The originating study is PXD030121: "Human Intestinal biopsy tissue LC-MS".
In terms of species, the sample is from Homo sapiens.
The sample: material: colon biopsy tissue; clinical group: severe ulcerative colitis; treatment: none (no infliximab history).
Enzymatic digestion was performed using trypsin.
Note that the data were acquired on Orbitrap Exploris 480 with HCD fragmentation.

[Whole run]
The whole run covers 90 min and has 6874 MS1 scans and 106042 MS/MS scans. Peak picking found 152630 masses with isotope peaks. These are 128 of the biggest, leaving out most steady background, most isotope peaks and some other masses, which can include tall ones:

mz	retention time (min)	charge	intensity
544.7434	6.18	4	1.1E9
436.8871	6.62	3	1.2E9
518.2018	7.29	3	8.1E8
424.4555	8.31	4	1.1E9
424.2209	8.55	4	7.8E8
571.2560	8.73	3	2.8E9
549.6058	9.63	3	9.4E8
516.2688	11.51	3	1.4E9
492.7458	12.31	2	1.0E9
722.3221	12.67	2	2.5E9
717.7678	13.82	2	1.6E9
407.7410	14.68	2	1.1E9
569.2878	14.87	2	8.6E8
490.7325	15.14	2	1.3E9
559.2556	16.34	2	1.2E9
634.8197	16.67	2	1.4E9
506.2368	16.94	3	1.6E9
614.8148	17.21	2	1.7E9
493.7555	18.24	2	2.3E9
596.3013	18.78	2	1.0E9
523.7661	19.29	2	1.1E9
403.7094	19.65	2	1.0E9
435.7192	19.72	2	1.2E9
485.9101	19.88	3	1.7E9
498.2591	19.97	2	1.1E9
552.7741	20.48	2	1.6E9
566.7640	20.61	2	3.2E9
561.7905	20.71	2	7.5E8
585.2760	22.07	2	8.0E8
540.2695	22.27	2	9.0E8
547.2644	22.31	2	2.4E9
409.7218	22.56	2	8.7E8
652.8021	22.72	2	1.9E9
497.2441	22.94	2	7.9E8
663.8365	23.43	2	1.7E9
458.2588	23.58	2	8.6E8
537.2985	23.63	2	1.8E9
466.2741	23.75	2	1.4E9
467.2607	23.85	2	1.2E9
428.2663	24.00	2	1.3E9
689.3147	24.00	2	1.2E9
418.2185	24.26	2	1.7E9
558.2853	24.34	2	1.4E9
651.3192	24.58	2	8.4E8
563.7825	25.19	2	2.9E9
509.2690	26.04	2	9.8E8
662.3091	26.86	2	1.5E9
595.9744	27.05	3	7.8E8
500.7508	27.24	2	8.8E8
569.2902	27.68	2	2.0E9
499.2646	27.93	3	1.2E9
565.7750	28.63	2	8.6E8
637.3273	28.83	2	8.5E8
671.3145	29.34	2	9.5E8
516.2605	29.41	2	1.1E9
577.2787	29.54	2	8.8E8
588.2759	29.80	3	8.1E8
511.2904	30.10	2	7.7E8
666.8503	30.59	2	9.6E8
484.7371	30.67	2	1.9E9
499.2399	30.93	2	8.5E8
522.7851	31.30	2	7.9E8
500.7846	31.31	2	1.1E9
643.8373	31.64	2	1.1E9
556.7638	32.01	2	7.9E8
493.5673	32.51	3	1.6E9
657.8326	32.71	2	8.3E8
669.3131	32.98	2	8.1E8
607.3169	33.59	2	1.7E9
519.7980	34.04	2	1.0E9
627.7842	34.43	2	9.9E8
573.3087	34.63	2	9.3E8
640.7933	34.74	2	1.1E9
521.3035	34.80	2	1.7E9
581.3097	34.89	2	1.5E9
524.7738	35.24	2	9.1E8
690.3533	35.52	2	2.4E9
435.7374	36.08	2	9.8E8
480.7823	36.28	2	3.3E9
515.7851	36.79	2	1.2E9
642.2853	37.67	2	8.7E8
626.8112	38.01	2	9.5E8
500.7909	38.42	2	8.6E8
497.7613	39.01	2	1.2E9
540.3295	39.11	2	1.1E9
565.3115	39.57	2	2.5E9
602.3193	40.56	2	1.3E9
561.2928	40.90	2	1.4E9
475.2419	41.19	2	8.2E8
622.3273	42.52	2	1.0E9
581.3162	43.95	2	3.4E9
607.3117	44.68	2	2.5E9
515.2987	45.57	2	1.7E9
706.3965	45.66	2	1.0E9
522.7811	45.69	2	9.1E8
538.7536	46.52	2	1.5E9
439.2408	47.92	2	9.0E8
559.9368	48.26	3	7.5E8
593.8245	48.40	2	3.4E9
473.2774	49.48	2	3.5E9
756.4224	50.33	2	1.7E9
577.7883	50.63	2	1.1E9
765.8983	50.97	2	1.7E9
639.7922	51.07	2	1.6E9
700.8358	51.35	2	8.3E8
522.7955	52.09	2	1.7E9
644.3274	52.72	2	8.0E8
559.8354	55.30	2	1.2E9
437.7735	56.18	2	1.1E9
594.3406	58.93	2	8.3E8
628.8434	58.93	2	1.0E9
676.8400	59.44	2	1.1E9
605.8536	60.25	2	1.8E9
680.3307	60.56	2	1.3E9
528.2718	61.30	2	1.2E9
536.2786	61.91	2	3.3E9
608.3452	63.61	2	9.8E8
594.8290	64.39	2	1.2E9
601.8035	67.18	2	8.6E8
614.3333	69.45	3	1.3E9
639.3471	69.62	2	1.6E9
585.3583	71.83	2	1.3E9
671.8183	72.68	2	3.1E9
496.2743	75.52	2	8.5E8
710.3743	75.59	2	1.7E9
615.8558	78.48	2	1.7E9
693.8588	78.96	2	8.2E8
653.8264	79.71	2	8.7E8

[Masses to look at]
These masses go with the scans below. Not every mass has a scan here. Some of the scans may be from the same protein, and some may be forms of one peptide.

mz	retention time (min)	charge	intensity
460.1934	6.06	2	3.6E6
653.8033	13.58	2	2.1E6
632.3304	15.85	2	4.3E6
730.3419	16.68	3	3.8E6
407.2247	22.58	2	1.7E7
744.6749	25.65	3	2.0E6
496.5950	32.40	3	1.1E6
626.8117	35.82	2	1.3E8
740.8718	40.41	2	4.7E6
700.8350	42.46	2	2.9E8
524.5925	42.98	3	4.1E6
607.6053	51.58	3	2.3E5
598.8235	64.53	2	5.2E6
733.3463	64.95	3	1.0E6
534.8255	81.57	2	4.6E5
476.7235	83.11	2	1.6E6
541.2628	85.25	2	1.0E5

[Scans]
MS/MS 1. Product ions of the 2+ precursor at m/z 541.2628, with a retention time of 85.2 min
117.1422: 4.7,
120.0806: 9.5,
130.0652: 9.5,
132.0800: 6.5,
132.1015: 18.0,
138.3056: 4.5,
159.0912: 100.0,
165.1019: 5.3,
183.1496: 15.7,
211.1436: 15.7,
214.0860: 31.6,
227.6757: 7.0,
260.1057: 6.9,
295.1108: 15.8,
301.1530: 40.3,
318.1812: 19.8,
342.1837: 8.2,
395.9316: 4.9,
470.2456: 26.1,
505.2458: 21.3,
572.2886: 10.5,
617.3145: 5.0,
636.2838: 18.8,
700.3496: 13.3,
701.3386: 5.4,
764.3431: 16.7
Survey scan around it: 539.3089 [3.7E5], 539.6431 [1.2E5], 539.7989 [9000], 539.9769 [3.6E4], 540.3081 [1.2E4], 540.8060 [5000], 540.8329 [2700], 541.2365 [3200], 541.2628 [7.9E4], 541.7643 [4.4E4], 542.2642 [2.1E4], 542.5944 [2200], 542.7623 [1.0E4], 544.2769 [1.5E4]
Shortlist:
  FM[Oxidation]PIMQWL, probability 0.95
Protein: Ubiquitin-like modifier-activating enzyme 1 (UBA1, P22314)
Annotated peaks: 132.1015 [y1 +L], 318.1812 [y2 +W], 295.1108 [b2 +FM[Oxidation]], 505.2458 [b4 +PI], 636.2838 [b5 +M], 764.3431 [b6 +Q], 572.2886 [b5-CH4SO], 700.3496 [b6-CH4SO], 183.1496 [internal-PI-CO], 211.1436 [internal-PI], 260.1057 [internal-MQ], 342.1837 [internal-PIM], 120.0806 [Imm-F], 159.0912 [Imm-W]

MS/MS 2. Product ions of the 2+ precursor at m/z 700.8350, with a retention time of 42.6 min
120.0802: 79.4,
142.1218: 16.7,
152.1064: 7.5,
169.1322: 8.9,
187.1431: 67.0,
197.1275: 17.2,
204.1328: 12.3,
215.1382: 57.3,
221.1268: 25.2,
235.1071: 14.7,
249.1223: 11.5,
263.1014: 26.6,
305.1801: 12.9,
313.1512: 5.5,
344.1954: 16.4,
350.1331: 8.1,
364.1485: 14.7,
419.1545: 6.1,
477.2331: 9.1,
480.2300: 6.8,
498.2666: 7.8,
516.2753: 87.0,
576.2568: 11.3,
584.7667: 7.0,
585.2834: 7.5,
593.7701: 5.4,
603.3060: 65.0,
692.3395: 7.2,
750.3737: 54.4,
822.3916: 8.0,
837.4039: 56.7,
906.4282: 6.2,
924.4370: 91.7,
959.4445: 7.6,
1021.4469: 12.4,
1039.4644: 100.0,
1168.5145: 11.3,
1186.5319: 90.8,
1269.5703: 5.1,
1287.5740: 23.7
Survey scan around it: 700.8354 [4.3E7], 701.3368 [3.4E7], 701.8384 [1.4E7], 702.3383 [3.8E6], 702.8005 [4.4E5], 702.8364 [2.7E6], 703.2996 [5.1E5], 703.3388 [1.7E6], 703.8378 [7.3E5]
Shortlist:
  LTFDSSFSPNTGK, probability 0.99
Protein: Non-selective voltage-gated ion channel VDAC1 (VDAC1, P21796)
Annotated peaks: 204.1328 [y2 +GK], 305.1801 [y3 +T], 516.2753 [y5 +PN], 603.3060 [y6 +S], 750.3737 [y7 +F], 837.4039 [y8 +S], 924.4370 [y9 +S], 1039.4644 [y10 +D], 1186.5319 [y11 +F], 593.7701 [y11++], 1287.5740 [y12 +T], 215.1382 [b2 +LT], 477.2331 [b4 +FD], 498.2666 [y5-H2O], 906.4282 [y9-H2O], 1021.4469 [y10-H2O], 1168.5145 [y11-H2O], 584.7667 [y11-H2O++], 1269.5703 [y12-H2O], 197.1275 [b2-H2O], 344.1954 [b3-H2O], 187.1431 [a2], 221.1268 [internal-TF-CO], 235.1071 [internal-SF], 249.1223 [internal-TF], 263.1014 [internal-FD], 313.1512 [internal-PNT], 350.1331 [internal-FDS], 364.1485 [internal-TFD], 120.0802 [Imm-F]

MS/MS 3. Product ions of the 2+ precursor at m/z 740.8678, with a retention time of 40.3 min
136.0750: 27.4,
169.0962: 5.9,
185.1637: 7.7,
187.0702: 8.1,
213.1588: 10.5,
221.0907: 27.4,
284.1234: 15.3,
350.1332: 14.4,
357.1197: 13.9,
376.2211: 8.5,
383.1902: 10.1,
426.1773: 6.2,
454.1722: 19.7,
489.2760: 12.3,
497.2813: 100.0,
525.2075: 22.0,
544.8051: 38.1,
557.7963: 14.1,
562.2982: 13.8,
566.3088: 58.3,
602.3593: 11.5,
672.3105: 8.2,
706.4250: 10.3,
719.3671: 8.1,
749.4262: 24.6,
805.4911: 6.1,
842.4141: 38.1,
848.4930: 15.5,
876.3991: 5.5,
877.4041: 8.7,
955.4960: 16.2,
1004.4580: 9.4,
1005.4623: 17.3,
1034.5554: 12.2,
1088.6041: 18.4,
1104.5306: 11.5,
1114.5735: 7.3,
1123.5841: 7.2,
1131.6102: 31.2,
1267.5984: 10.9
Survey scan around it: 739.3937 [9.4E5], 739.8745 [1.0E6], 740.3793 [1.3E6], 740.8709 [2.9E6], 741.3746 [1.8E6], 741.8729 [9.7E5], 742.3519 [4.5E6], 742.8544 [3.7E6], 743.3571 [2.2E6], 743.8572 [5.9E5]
Shortlist:
  YGEPGEVFINK[Carbamyl]GK, probability 0.70
  YGEPGEVFINKGK[Carbamyl], probability 0.15
These differ only in where the modification sits.
Protein: Splicing factor, proline- and glutamine-rich (SFPQ, P23246)
Annotated peaks for the first candidate: 489.2760 [y4], 602.3593 [y5 +I], 749.4262 [y6 +F], 848.4930 [y7 +V], 1034.5554 [y9 +GE], 1131.6102 [y10 +P], 566.3088 [y10++], 221.0907 [b2 +YG], 350.1332 [b3 +E], 1114.5735 [y10-NH3], 557.7963 [y10-NH3++], 284.1234 [internal-GEP], 383.1902 [internal-PGEV], 136.0750 [Imm-Y]

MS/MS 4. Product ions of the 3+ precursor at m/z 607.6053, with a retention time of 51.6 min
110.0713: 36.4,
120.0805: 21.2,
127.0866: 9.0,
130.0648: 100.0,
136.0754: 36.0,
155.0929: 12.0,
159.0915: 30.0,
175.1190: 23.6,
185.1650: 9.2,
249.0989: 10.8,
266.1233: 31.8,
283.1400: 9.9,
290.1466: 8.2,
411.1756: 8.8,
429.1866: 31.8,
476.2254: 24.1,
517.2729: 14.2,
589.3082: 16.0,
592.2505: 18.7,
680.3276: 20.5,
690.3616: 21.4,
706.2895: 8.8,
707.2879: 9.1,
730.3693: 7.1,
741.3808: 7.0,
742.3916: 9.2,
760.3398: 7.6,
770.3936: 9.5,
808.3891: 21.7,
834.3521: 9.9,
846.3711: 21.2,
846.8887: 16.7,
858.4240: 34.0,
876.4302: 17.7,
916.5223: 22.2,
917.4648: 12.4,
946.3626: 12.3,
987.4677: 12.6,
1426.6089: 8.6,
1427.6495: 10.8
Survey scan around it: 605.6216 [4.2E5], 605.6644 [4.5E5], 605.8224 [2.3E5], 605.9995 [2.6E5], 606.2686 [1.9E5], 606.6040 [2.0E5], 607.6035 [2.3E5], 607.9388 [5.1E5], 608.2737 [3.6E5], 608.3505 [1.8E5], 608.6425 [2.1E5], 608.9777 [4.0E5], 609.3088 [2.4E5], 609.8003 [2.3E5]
Shortlist: unknown

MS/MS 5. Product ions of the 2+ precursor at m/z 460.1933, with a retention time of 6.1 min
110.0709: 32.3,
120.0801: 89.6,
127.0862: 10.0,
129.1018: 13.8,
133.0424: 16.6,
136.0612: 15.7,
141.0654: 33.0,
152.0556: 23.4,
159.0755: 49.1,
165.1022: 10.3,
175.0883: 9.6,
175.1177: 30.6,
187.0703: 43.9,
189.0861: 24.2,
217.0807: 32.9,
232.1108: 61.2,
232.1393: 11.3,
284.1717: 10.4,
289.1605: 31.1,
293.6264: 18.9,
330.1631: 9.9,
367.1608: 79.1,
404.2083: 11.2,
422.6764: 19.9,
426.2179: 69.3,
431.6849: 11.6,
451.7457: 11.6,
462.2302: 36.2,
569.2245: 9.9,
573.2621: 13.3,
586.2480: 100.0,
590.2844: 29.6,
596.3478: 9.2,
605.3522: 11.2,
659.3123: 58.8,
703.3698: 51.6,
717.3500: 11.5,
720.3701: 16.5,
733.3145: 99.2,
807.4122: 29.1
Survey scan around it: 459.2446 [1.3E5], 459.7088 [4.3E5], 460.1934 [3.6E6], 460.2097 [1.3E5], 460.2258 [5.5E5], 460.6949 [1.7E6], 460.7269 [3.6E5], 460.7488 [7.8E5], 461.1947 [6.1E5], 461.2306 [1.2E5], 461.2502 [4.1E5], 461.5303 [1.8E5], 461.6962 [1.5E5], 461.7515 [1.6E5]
Shortlist:
  GEFC[Carbamidomethyl]HNR, probability 0.99
Protein: Ubiquitin-like modifier-activating enzyme 1 (UBA1, P22314)
Annotated peaks: 175.1177 [y1 +R], 289.1605 [y2 +N], 426.2179 [y3 +H], 586.2480 [y4 +C[Carbamidomethyl]], 293.6264 [y4++], 733.3145 [y5 +F], 367.1608 [y5++], 431.6849 [y6++ +E], 187.0703 [b2 +GE], 569.2245 [y4-NH3], 422.6764 [y6-H2O++], 159.0755 [a2], 110.0709 [Imm-H], 120.0801 [Imm-F], 133.0424 [Imm-C(cam)]

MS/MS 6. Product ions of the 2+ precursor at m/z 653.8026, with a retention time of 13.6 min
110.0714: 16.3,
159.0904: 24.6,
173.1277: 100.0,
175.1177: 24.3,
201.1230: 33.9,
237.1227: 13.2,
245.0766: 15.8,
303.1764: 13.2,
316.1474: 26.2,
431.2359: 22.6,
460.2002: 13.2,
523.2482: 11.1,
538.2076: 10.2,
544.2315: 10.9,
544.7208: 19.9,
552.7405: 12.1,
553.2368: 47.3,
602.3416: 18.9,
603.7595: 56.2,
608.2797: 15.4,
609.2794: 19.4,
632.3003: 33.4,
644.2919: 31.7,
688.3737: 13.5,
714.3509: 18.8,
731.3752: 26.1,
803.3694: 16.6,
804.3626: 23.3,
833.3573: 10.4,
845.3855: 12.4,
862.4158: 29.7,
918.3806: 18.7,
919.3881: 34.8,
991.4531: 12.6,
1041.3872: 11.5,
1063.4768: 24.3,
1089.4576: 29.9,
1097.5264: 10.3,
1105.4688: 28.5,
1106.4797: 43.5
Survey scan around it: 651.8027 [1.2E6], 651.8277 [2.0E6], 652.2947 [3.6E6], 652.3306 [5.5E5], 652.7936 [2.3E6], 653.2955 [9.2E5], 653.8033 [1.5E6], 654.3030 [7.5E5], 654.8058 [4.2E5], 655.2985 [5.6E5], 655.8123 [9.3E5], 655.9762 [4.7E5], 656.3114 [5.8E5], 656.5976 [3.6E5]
Shortlist:
  SLDEMEK[Carbamyl]QQR, probability 0.90
Protein: Splicing factor, proline- and glutamine-rich (SFPQ, P23246)
Annotated peaks: 175.1177 [y1 +R], 303.1764 [y2 +Q], 431.2359 [y3 +Q], 602.3416 [y4 +K[Carbamyl]], 731.3752 [y5 +E], 862.4158 [y6 +M], 991.4531 [y7 +E], 1106.4797 [y8 +D], 201.1230 [b2 +SL], 316.1474 [b3 +D], 714.3509 [y5-NH3], 845.3855 [y6-NH3], 1089.4576 [y8-NH3], 173.1277 [a2], 245.0766 [internal-DE]

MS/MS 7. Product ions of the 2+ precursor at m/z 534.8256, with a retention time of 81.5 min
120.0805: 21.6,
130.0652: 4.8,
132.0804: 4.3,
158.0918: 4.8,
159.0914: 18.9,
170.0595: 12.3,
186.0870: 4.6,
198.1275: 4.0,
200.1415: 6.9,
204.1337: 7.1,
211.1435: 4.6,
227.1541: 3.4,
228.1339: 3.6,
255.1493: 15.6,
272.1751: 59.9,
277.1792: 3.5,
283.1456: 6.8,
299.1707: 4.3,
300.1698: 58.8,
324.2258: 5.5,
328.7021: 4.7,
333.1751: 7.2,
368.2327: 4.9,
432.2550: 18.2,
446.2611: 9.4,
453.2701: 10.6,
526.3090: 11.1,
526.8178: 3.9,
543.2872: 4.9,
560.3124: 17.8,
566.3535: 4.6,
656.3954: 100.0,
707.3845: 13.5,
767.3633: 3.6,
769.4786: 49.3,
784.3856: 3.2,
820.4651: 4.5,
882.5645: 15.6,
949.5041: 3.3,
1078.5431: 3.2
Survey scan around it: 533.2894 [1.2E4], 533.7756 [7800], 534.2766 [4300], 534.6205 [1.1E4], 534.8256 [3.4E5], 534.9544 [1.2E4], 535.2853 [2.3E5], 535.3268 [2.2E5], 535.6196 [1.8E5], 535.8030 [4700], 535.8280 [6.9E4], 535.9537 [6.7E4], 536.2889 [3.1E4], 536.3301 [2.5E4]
Shortlist:
  WLIPLLEGK, probability 0.99
Protein: Acyl-CoA dehydrogenase family member 10 (ACAD10, Q6JQN1)
Annotated peaks: 204.1337 [y2 +GK], 333.1751 [y3 +E], 446.2611 [y4 +L], 656.3954 [y6 +PL], 328.7021 [y6++], 769.4786 [y7 +I], 882.5645 [y8 +L], 300.1698 [b2 +WL], 272.1751 [a2], 526.3090 [precursor-NH3++], 211.1435 [internal-IP], 324.2258 [internal-LIP], 453.2701 [internal-PLLE], 159.0914 [Imm-W]

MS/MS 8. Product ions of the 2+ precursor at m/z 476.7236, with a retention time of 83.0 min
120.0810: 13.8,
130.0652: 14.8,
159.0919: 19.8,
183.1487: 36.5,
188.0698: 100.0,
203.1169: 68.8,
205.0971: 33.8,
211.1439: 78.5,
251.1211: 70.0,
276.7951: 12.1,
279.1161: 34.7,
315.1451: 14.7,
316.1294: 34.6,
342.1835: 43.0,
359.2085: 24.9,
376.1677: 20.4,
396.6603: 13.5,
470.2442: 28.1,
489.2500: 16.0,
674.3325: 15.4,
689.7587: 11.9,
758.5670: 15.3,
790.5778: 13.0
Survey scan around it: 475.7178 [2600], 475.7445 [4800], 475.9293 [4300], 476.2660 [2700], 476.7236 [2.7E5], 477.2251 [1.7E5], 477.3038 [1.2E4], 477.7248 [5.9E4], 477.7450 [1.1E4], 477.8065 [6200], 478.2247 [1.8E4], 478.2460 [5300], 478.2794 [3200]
Shortlist:
  FMPIMQW, probability 0.98
Protein: Ubiquitin-like modifier-activating enzyme 1 (UBA1, P22314)
Annotated peaks: 205.0971 [y1 +W], 674.3325 [y5], 279.1161 [b2 +FM], 376.1677 [b3 +P], 489.2500 [b4 +I], 315.1451 [y2-H2O], 316.1294 [y2-NH3], 251.1211 [a2], 342.1835 [internal-MPI], 470.2442 [internal-PIMQ], 120.0810 [Imm-F], 159.0919 [Imm-W]

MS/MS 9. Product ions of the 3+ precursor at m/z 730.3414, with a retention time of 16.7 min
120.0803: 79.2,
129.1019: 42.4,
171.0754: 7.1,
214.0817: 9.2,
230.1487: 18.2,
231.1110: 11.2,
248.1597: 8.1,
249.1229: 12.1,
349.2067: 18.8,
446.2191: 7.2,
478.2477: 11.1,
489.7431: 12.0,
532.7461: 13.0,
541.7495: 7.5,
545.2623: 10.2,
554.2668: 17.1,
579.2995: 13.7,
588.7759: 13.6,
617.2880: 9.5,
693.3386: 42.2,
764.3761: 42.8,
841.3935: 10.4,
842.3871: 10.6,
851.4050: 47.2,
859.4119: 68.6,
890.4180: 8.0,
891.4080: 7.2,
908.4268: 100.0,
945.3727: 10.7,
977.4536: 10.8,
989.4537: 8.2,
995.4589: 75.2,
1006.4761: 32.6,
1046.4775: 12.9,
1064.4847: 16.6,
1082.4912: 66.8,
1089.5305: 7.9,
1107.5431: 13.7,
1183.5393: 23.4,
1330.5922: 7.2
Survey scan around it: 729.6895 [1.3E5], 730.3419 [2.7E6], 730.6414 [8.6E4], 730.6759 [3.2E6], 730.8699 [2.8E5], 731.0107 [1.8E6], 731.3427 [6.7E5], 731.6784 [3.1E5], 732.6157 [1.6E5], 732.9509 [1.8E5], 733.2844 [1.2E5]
Shortlist:
  TKSENGLEFTSSGSANTETTK, probability 0.99
Protein: Non-selective voltage-gated ion channel VDAC1 (VDAC1, P21796)
Annotated peaks: 248.1597 [y2 +TK], 349.2067 [y3 +T], 478.2477 [y4 +E], 579.2995 [y5 +T], 693.3386 [y6 +N], 764.3761 [y7 +A], 851.4050 [y8 +S], 908.4268 [y9 +G], 995.4589 [y10 +S], 1082.4912 [y11 +S], 541.7495 [y11++], 1183.5393 [y12 +T], 230.1487 [b2 +TK], 446.2191 [b4 +SE], 617.2880 [b6 +NG], 859.4119 [b8 +LE], 1006.4761 [b9 +F], 554.2668 [b10++ +T], 129.1019 [y1-H2O], 890.4180 [y9-H2O], 891.4080 [y9-NH3], 977.4536 [y10-H2O], 1064.4847 [y11-H2O], 532.7461 [y11-H2O++], 841.3935 [b8-H2O], 842.3871 [b8-NH3], 989.4537 [b9-NH3], 545.2623 [b10-H2O++], 588.7759 [b11-H2O++], 231.1110 [internal-FT-H2O], 249.1229 [internal-FT], 120.0803 [Imm-F]

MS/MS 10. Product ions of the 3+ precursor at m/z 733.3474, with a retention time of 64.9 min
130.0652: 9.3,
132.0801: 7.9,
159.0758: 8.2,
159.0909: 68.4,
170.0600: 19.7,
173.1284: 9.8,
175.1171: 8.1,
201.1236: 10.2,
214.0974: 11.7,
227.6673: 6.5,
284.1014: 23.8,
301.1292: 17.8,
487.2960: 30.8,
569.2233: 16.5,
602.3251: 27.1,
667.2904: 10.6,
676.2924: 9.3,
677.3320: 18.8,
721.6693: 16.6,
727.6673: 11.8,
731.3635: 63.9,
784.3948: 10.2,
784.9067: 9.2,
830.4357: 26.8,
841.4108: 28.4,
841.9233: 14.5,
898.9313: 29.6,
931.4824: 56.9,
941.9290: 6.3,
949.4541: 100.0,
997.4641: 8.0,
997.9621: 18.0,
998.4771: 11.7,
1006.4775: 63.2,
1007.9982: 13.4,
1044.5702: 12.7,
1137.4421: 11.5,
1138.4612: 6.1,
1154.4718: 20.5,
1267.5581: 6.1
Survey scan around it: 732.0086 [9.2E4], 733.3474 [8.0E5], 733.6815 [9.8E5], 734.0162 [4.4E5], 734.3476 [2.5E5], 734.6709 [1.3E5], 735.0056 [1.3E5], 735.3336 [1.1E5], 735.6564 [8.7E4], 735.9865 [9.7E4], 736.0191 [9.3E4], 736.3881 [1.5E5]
Shortlist:
  WNTDNTLGTEITVEDQLAR plus a sodium ion in place of a proton (+21.982 Da), site not determined, probability 0.90
Protein: Non-selective voltage-gated ion channel VDAC1 (VDAC1, P21796)
Annotated peaks: 175.1171 [y1 +R], 487.2960 [y4 +QLA], 602.3251 [y5 +D], 731.3635 [y6 +E], 830.4357 [y7 +V], 931.4824 [y8 +T], 1044.5702 [y9 +I], 677.3320 [y12++ +GTE[Cation:Na]], 784.3948 [y14++ +TL], 841.4108 [y15++ +N], 898.9313 [y16++ +D], 949.4541 [y17++ +T], 1006.4775 [y18++ +N], 301.1292 [b2 +WN], 1154.4718 [b10], 1267.5581 [b11 +I], 997.4641 [y18-H2O++], 997.9621 [y18-NH3++], 284.1014 [b2-NH3], 1137.4421 [b10-NH3], 727.6673 [precursor-NH3+++], 159.0758 [internal-GT], 173.1284 [internal-TV-CO], 201.1236 [internal-TV], 159.0909 [Imm-W]

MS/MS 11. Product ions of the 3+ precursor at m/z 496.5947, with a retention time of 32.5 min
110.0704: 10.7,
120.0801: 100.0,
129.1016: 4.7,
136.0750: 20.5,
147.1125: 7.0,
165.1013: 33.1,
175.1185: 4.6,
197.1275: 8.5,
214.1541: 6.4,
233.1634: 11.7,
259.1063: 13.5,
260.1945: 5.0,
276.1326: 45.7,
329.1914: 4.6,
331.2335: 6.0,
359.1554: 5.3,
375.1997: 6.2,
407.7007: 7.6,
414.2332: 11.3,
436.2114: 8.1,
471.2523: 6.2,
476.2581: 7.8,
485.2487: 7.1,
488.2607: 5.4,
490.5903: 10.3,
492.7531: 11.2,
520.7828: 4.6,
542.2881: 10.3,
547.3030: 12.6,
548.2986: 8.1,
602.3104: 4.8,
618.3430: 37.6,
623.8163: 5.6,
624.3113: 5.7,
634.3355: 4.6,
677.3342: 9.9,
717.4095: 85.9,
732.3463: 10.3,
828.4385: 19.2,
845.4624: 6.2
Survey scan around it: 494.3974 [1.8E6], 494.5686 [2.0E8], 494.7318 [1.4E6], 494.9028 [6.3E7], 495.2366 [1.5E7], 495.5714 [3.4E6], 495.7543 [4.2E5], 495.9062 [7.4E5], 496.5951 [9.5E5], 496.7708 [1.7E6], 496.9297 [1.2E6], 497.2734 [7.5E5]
Shortlist:
  QLYVLGHEAMK[Carbamyl]R, probability 0.90
Protein: Ubiquitin-like modifier-activating enzyme 1 (UBA1, P22314)
Annotated peaks: 175.1185 [y1 +R], 548.2986 [y4 +AMK[Carbamyl]], 677.3342 [y5 +E], 407.7007 [y6++ +H], 436.2114 [y7++ +G], 492.7531 [y8++ +L], 542.2881 [y9++ +V], 623.8163 [y10++ +Y], 329.1914 [y2-NH3], 165.1013 [y2-NH3++], 214.1541 [a2], 490.5903 [precursor-H2O+++], 110.0704 [Imm-H], 136.0750 [Imm-Y]

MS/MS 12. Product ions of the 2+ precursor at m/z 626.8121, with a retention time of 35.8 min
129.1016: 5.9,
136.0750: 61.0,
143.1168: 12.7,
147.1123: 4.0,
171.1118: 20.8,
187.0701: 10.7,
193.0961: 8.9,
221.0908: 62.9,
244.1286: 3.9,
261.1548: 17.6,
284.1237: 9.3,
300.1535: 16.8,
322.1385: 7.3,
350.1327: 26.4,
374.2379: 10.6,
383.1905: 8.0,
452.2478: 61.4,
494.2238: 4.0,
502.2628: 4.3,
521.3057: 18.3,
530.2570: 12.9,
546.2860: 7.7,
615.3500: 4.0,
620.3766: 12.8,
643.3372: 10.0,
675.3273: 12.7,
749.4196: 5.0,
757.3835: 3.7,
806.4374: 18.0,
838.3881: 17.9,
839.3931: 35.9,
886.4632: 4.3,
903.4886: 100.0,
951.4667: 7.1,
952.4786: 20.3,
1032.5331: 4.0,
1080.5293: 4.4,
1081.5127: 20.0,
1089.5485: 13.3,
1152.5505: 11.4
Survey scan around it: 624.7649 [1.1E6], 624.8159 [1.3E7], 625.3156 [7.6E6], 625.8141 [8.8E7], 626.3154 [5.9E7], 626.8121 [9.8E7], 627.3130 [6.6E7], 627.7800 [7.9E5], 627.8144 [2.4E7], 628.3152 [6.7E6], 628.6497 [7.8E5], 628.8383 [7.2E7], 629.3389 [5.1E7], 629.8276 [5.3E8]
Shortlist:
  YGEPGEVFINK, probability 0.99
Protein: Splicing factor, proline- and glutamine-rich (SFPQ, P23246)
Annotated peaks: 147.1123 [y1 +K], 261.1548 [y2 +N], 374.2379 [y3 +I], 521.3057 [y4 +F], 620.3766 [y5 +V], 749.4196 [y6 +E], 806.4374 [y7 +G], 903.4886 [y8 +P], 452.2478 [y8++], 1032.5331 [y9 +E], 1089.5485 [y10 +G], 221.0908 [b2 +YG], 350.1327 [b3 +E], 129.1016 [y1-H2O], 244.1286 [y2-NH3], 886.4632 [y8-NH3], 193.0961 [a2], 322.1385 [a3], 187.0701 [internal-GE], 284.1237 [internal-GEP], 383.1905 [internal-PGEV], 530.2570 [internal-PGEVF], 643.3372 [internal-PGEVFI], 136.0750 [Imm-Y]

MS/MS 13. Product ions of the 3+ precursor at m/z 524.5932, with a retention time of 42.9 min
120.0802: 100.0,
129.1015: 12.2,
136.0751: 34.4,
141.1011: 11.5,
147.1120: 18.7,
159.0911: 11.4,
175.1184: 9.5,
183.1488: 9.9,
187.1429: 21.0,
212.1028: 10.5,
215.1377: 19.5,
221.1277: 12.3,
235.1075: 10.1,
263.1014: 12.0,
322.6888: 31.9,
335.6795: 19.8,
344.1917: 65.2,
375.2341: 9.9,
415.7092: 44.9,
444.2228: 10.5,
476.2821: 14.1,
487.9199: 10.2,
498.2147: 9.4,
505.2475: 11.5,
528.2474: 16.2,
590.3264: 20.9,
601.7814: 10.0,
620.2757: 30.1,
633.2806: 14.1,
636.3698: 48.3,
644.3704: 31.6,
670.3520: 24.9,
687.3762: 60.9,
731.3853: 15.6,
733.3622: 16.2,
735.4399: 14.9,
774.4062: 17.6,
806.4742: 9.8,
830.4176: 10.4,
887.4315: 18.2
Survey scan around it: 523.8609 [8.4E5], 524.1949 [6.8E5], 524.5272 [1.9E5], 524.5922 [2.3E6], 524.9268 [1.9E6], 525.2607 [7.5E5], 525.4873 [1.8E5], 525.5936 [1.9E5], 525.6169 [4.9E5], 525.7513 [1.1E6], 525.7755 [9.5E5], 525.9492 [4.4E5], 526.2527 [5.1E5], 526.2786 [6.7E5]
Compared with scan 2, the neutral mass is about 171.10 Da heavier. Recurring here: scan 2's b2. Moved by the same mass: that scan's y2 to 375.2341 (y3 here), y3 to 476.2821 (y4 here), y5 to 687.3762 (y6 here), y6 to 774.4062 (y7 here).
Shortlist:
  LTFDSSFSPNTGK[Carbamyl]K, probability 0.90
Protein: Non-selective voltage-gated ion channel VDAC1 (VDAC1, P21796)
Annotated peaks: 147.1120 [y1 +K], 375.2341 [y3 +GK[Carbamyl]], 476.2821 [y4 +T], 590.3264 [y5 +N], 687.3762 [y6 +P], 344.1917 [y6++], 774.4062 [y7 +S], 215.1377 [b2 +LT], 129.1015 [y1-H2O], 670.3520 [y6-NH3], 335.6795 [y6-NH3++], 633.2806 [b6-H2O], 187.1429 [a2], 212.1028 [internal-PN], 235.1075 [internal-SF], 263.1014 [internal-FD], 120.0802 [Imm-F]

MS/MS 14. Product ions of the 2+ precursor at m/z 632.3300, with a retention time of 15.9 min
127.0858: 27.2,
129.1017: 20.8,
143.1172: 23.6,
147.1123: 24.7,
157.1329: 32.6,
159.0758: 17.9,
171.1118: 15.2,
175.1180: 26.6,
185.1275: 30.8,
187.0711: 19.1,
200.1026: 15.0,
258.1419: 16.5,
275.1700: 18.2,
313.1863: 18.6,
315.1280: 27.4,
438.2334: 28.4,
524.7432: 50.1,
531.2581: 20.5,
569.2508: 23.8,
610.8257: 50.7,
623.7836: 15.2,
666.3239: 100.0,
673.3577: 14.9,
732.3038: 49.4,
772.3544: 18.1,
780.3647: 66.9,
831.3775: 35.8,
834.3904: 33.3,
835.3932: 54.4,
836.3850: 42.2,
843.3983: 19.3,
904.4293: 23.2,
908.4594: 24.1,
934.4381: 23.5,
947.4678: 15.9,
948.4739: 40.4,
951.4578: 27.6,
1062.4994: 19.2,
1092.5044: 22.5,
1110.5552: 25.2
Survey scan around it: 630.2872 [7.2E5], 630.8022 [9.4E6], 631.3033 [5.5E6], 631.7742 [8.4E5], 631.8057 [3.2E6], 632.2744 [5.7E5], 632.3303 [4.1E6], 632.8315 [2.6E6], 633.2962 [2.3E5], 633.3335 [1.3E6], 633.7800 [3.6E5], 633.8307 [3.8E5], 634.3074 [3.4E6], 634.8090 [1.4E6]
Shortlist:
  LAQK[Carbamyl]NPMYQK, probability 0.90
Protein: Splicing factor, proline- and glutamine-rich (SFPQ, P23246)
Annotated peaks: 147.1123 [y1 +K], 275.1700 [y2 +Q], 438.2334 [y3 +Y], 666.3239 [y5 +PM], 780.3647 [y6 +N], 951.4578 [y7 +K[Carbamyl]], 185.1275 [b2 +LA], 313.1863 [b3 +Q], 129.1017 [y1-H2O], 258.1419 [y2-NH3], 934.4381 [y7-NH3], 1062.4994 [y8-NH3], 157.1329 [a2]

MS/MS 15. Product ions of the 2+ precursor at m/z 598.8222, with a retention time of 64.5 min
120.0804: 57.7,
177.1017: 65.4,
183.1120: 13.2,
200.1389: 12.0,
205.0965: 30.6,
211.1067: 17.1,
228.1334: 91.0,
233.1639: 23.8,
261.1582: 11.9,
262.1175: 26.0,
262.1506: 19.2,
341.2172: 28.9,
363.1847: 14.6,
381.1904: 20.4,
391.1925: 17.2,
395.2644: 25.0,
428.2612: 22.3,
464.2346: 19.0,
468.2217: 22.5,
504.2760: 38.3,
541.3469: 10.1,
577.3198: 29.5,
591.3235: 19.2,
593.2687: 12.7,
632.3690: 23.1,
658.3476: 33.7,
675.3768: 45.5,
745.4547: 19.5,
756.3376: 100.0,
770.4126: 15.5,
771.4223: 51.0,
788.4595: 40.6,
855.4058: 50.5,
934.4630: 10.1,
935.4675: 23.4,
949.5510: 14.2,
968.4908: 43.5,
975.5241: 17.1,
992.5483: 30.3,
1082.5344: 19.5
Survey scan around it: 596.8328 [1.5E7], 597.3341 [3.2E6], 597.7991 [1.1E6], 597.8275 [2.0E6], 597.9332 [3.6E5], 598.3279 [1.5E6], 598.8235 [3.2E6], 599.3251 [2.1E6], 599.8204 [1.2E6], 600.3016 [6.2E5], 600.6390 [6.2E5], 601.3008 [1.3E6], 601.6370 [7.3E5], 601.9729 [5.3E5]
Shortlist:
  GFGFIK[Carbamyl]LESR, probability 0.90
Protein: Splicing factor, proline- and glutamine-rich (SFPQ, P23246)
Annotated peaks: 262.1506 [y2 +SR], 391.1925 [y3 +E], 504.2760 [y4 +L], 675.3768 [y5 +K[Carbamyl]], 788.4595 [y6 +I], 992.5483 [y8 +GF], 205.0965 [b2 +GF], 262.1175 [b3 +G], 658.3476 [y5-NH3], 975.5241 [y8-NH3], 177.1017 [a2], 120.0804 [Imm-F]

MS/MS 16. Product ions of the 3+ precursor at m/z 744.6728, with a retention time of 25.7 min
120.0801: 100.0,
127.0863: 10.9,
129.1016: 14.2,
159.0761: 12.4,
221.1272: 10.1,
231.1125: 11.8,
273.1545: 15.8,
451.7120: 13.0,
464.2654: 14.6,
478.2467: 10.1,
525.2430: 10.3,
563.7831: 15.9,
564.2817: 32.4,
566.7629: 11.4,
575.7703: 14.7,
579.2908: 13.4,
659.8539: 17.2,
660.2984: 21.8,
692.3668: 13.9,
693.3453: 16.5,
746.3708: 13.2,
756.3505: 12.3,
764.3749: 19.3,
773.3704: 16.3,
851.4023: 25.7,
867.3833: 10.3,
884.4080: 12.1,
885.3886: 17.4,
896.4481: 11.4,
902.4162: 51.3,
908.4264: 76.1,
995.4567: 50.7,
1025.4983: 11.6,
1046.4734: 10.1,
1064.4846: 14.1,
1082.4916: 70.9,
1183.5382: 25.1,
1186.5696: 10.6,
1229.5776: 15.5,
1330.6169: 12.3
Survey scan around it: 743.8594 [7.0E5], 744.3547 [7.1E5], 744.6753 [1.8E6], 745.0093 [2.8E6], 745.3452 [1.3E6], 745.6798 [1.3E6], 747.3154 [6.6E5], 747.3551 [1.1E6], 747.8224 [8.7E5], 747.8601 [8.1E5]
Relative to scan 9, the neutral mass is about 42.99 Da heavier. The peaks in common include that scan's y5, y6, y7, y8, y9, y10, y11 and y12. Moved by the same mass, divided by the ion's charge: scan 9's b8 to 902.4162, b10++ to 575.7703.
Shortlist:
  [Carbamyl]-TKSENGLEFTSSGSANTETTK, probability 0.50
  TK[Carbamyl]SENGLEFTSSGSANTETTK, probability 0.35
These differ only in where the modification sits.
Protein: Non-selective voltage-gated ion channel VDAC1 (VDAC1, P21796)
Annotated peaks for the first candidate: 478.2467 [y4], 579.2908 [y5 +T], 693.3453 [y6 +N], 764.3749 [y7 +A], 851.4023 [y8 +S], 908.4264 [y9 +G], 995.4567 [y10 +S], 1082.4916 [y11 +S], 1183.5382 [y12 +T], 1330.6169 [y13 +F], 273.1545 [b2 +[Carbamyl]-TK], 660.2984 [b6], 773.3704 [b7 +L], 902.4162 [b8 +E], 451.7120 [b8++], 525.2430 [b9++ +F], 575.7703 [b10++ +T], 129.1016 [y1-H2O], 231.1125 [y4-NH3++], 746.3708 [y7-H2O], 1064.4846 [y11-H2O], 756.3505 [b7-NH3], 884.4080 [b8-H2O], 885.3886 [b8-NH3], 566.7629 [b10-H2O++], 159.0761 [internal-SA], 120.0801 [Imm-F]

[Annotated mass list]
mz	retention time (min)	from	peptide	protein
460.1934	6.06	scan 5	GEFC[Carbamidomethyl]HNR	UBA1
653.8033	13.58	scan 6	SLDEMEK[Carbamyl]QQR	SFPQ
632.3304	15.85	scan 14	LAQK[Carbamyl]NPMYQK	SFPQ
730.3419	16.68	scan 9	TKSENGLEFTSSGSANTETTK	VDAC1
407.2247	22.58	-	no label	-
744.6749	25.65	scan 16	[Carbamyl]-TKSENGLEFTSSGSANTETTK (site uncertain)	VDAC1
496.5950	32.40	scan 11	QLYVLGHEAMK[Carbamyl]R	UBA1
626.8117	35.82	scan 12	YGEPGEVFINK	SFPQ
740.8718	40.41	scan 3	YGEPGEVFINK[Carbamyl]GK (site uncertain)	SFPQ
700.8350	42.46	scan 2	LTFDSSFSPNTGK	VDAC1
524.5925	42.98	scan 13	LTFDSSFSPNTGK[Carbamyl]K	VDAC1
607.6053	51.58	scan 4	no label	-
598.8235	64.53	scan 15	GFGFIK[Carbamyl]LESR	SFPQ
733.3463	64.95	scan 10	WNTDNTLGTEITVEDQLAR with a sodium ion in place of a proton (+21.982 Da) (unlocalised)	VDAC1
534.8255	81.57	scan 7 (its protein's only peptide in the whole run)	WLIPLLEGK	ACAD10 (rests on one peptide)
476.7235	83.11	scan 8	FMPIMQW	UBA1
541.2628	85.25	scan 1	FM[Oxidation]PIMQWL	UBA1

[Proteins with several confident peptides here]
- Scans 1, 5, 8 and 11: 4 peptides of Ubiquitin-like modifier-activating enzyme 1 (UBA1, P22314). These scans cover residues 58-69, 176-182 and 417-424 of its 1058 residues.
- Scans 2, 9, 10, 13 and 16: 4 peptides of Non-selective voltage-gated ion channel VDAC1 (VDAC1, P21796). These scans cover residues 33-53, 75-93 and 97-110 of its 283 residues.
- Scans 3, 6, 12, 14 and 15: 5 peptides of Splicing factor, proline- and glutamine-rich (SFPQ, P23246). These scans cover residues 320-342, 463-472 and 496-505 of its 707 residues.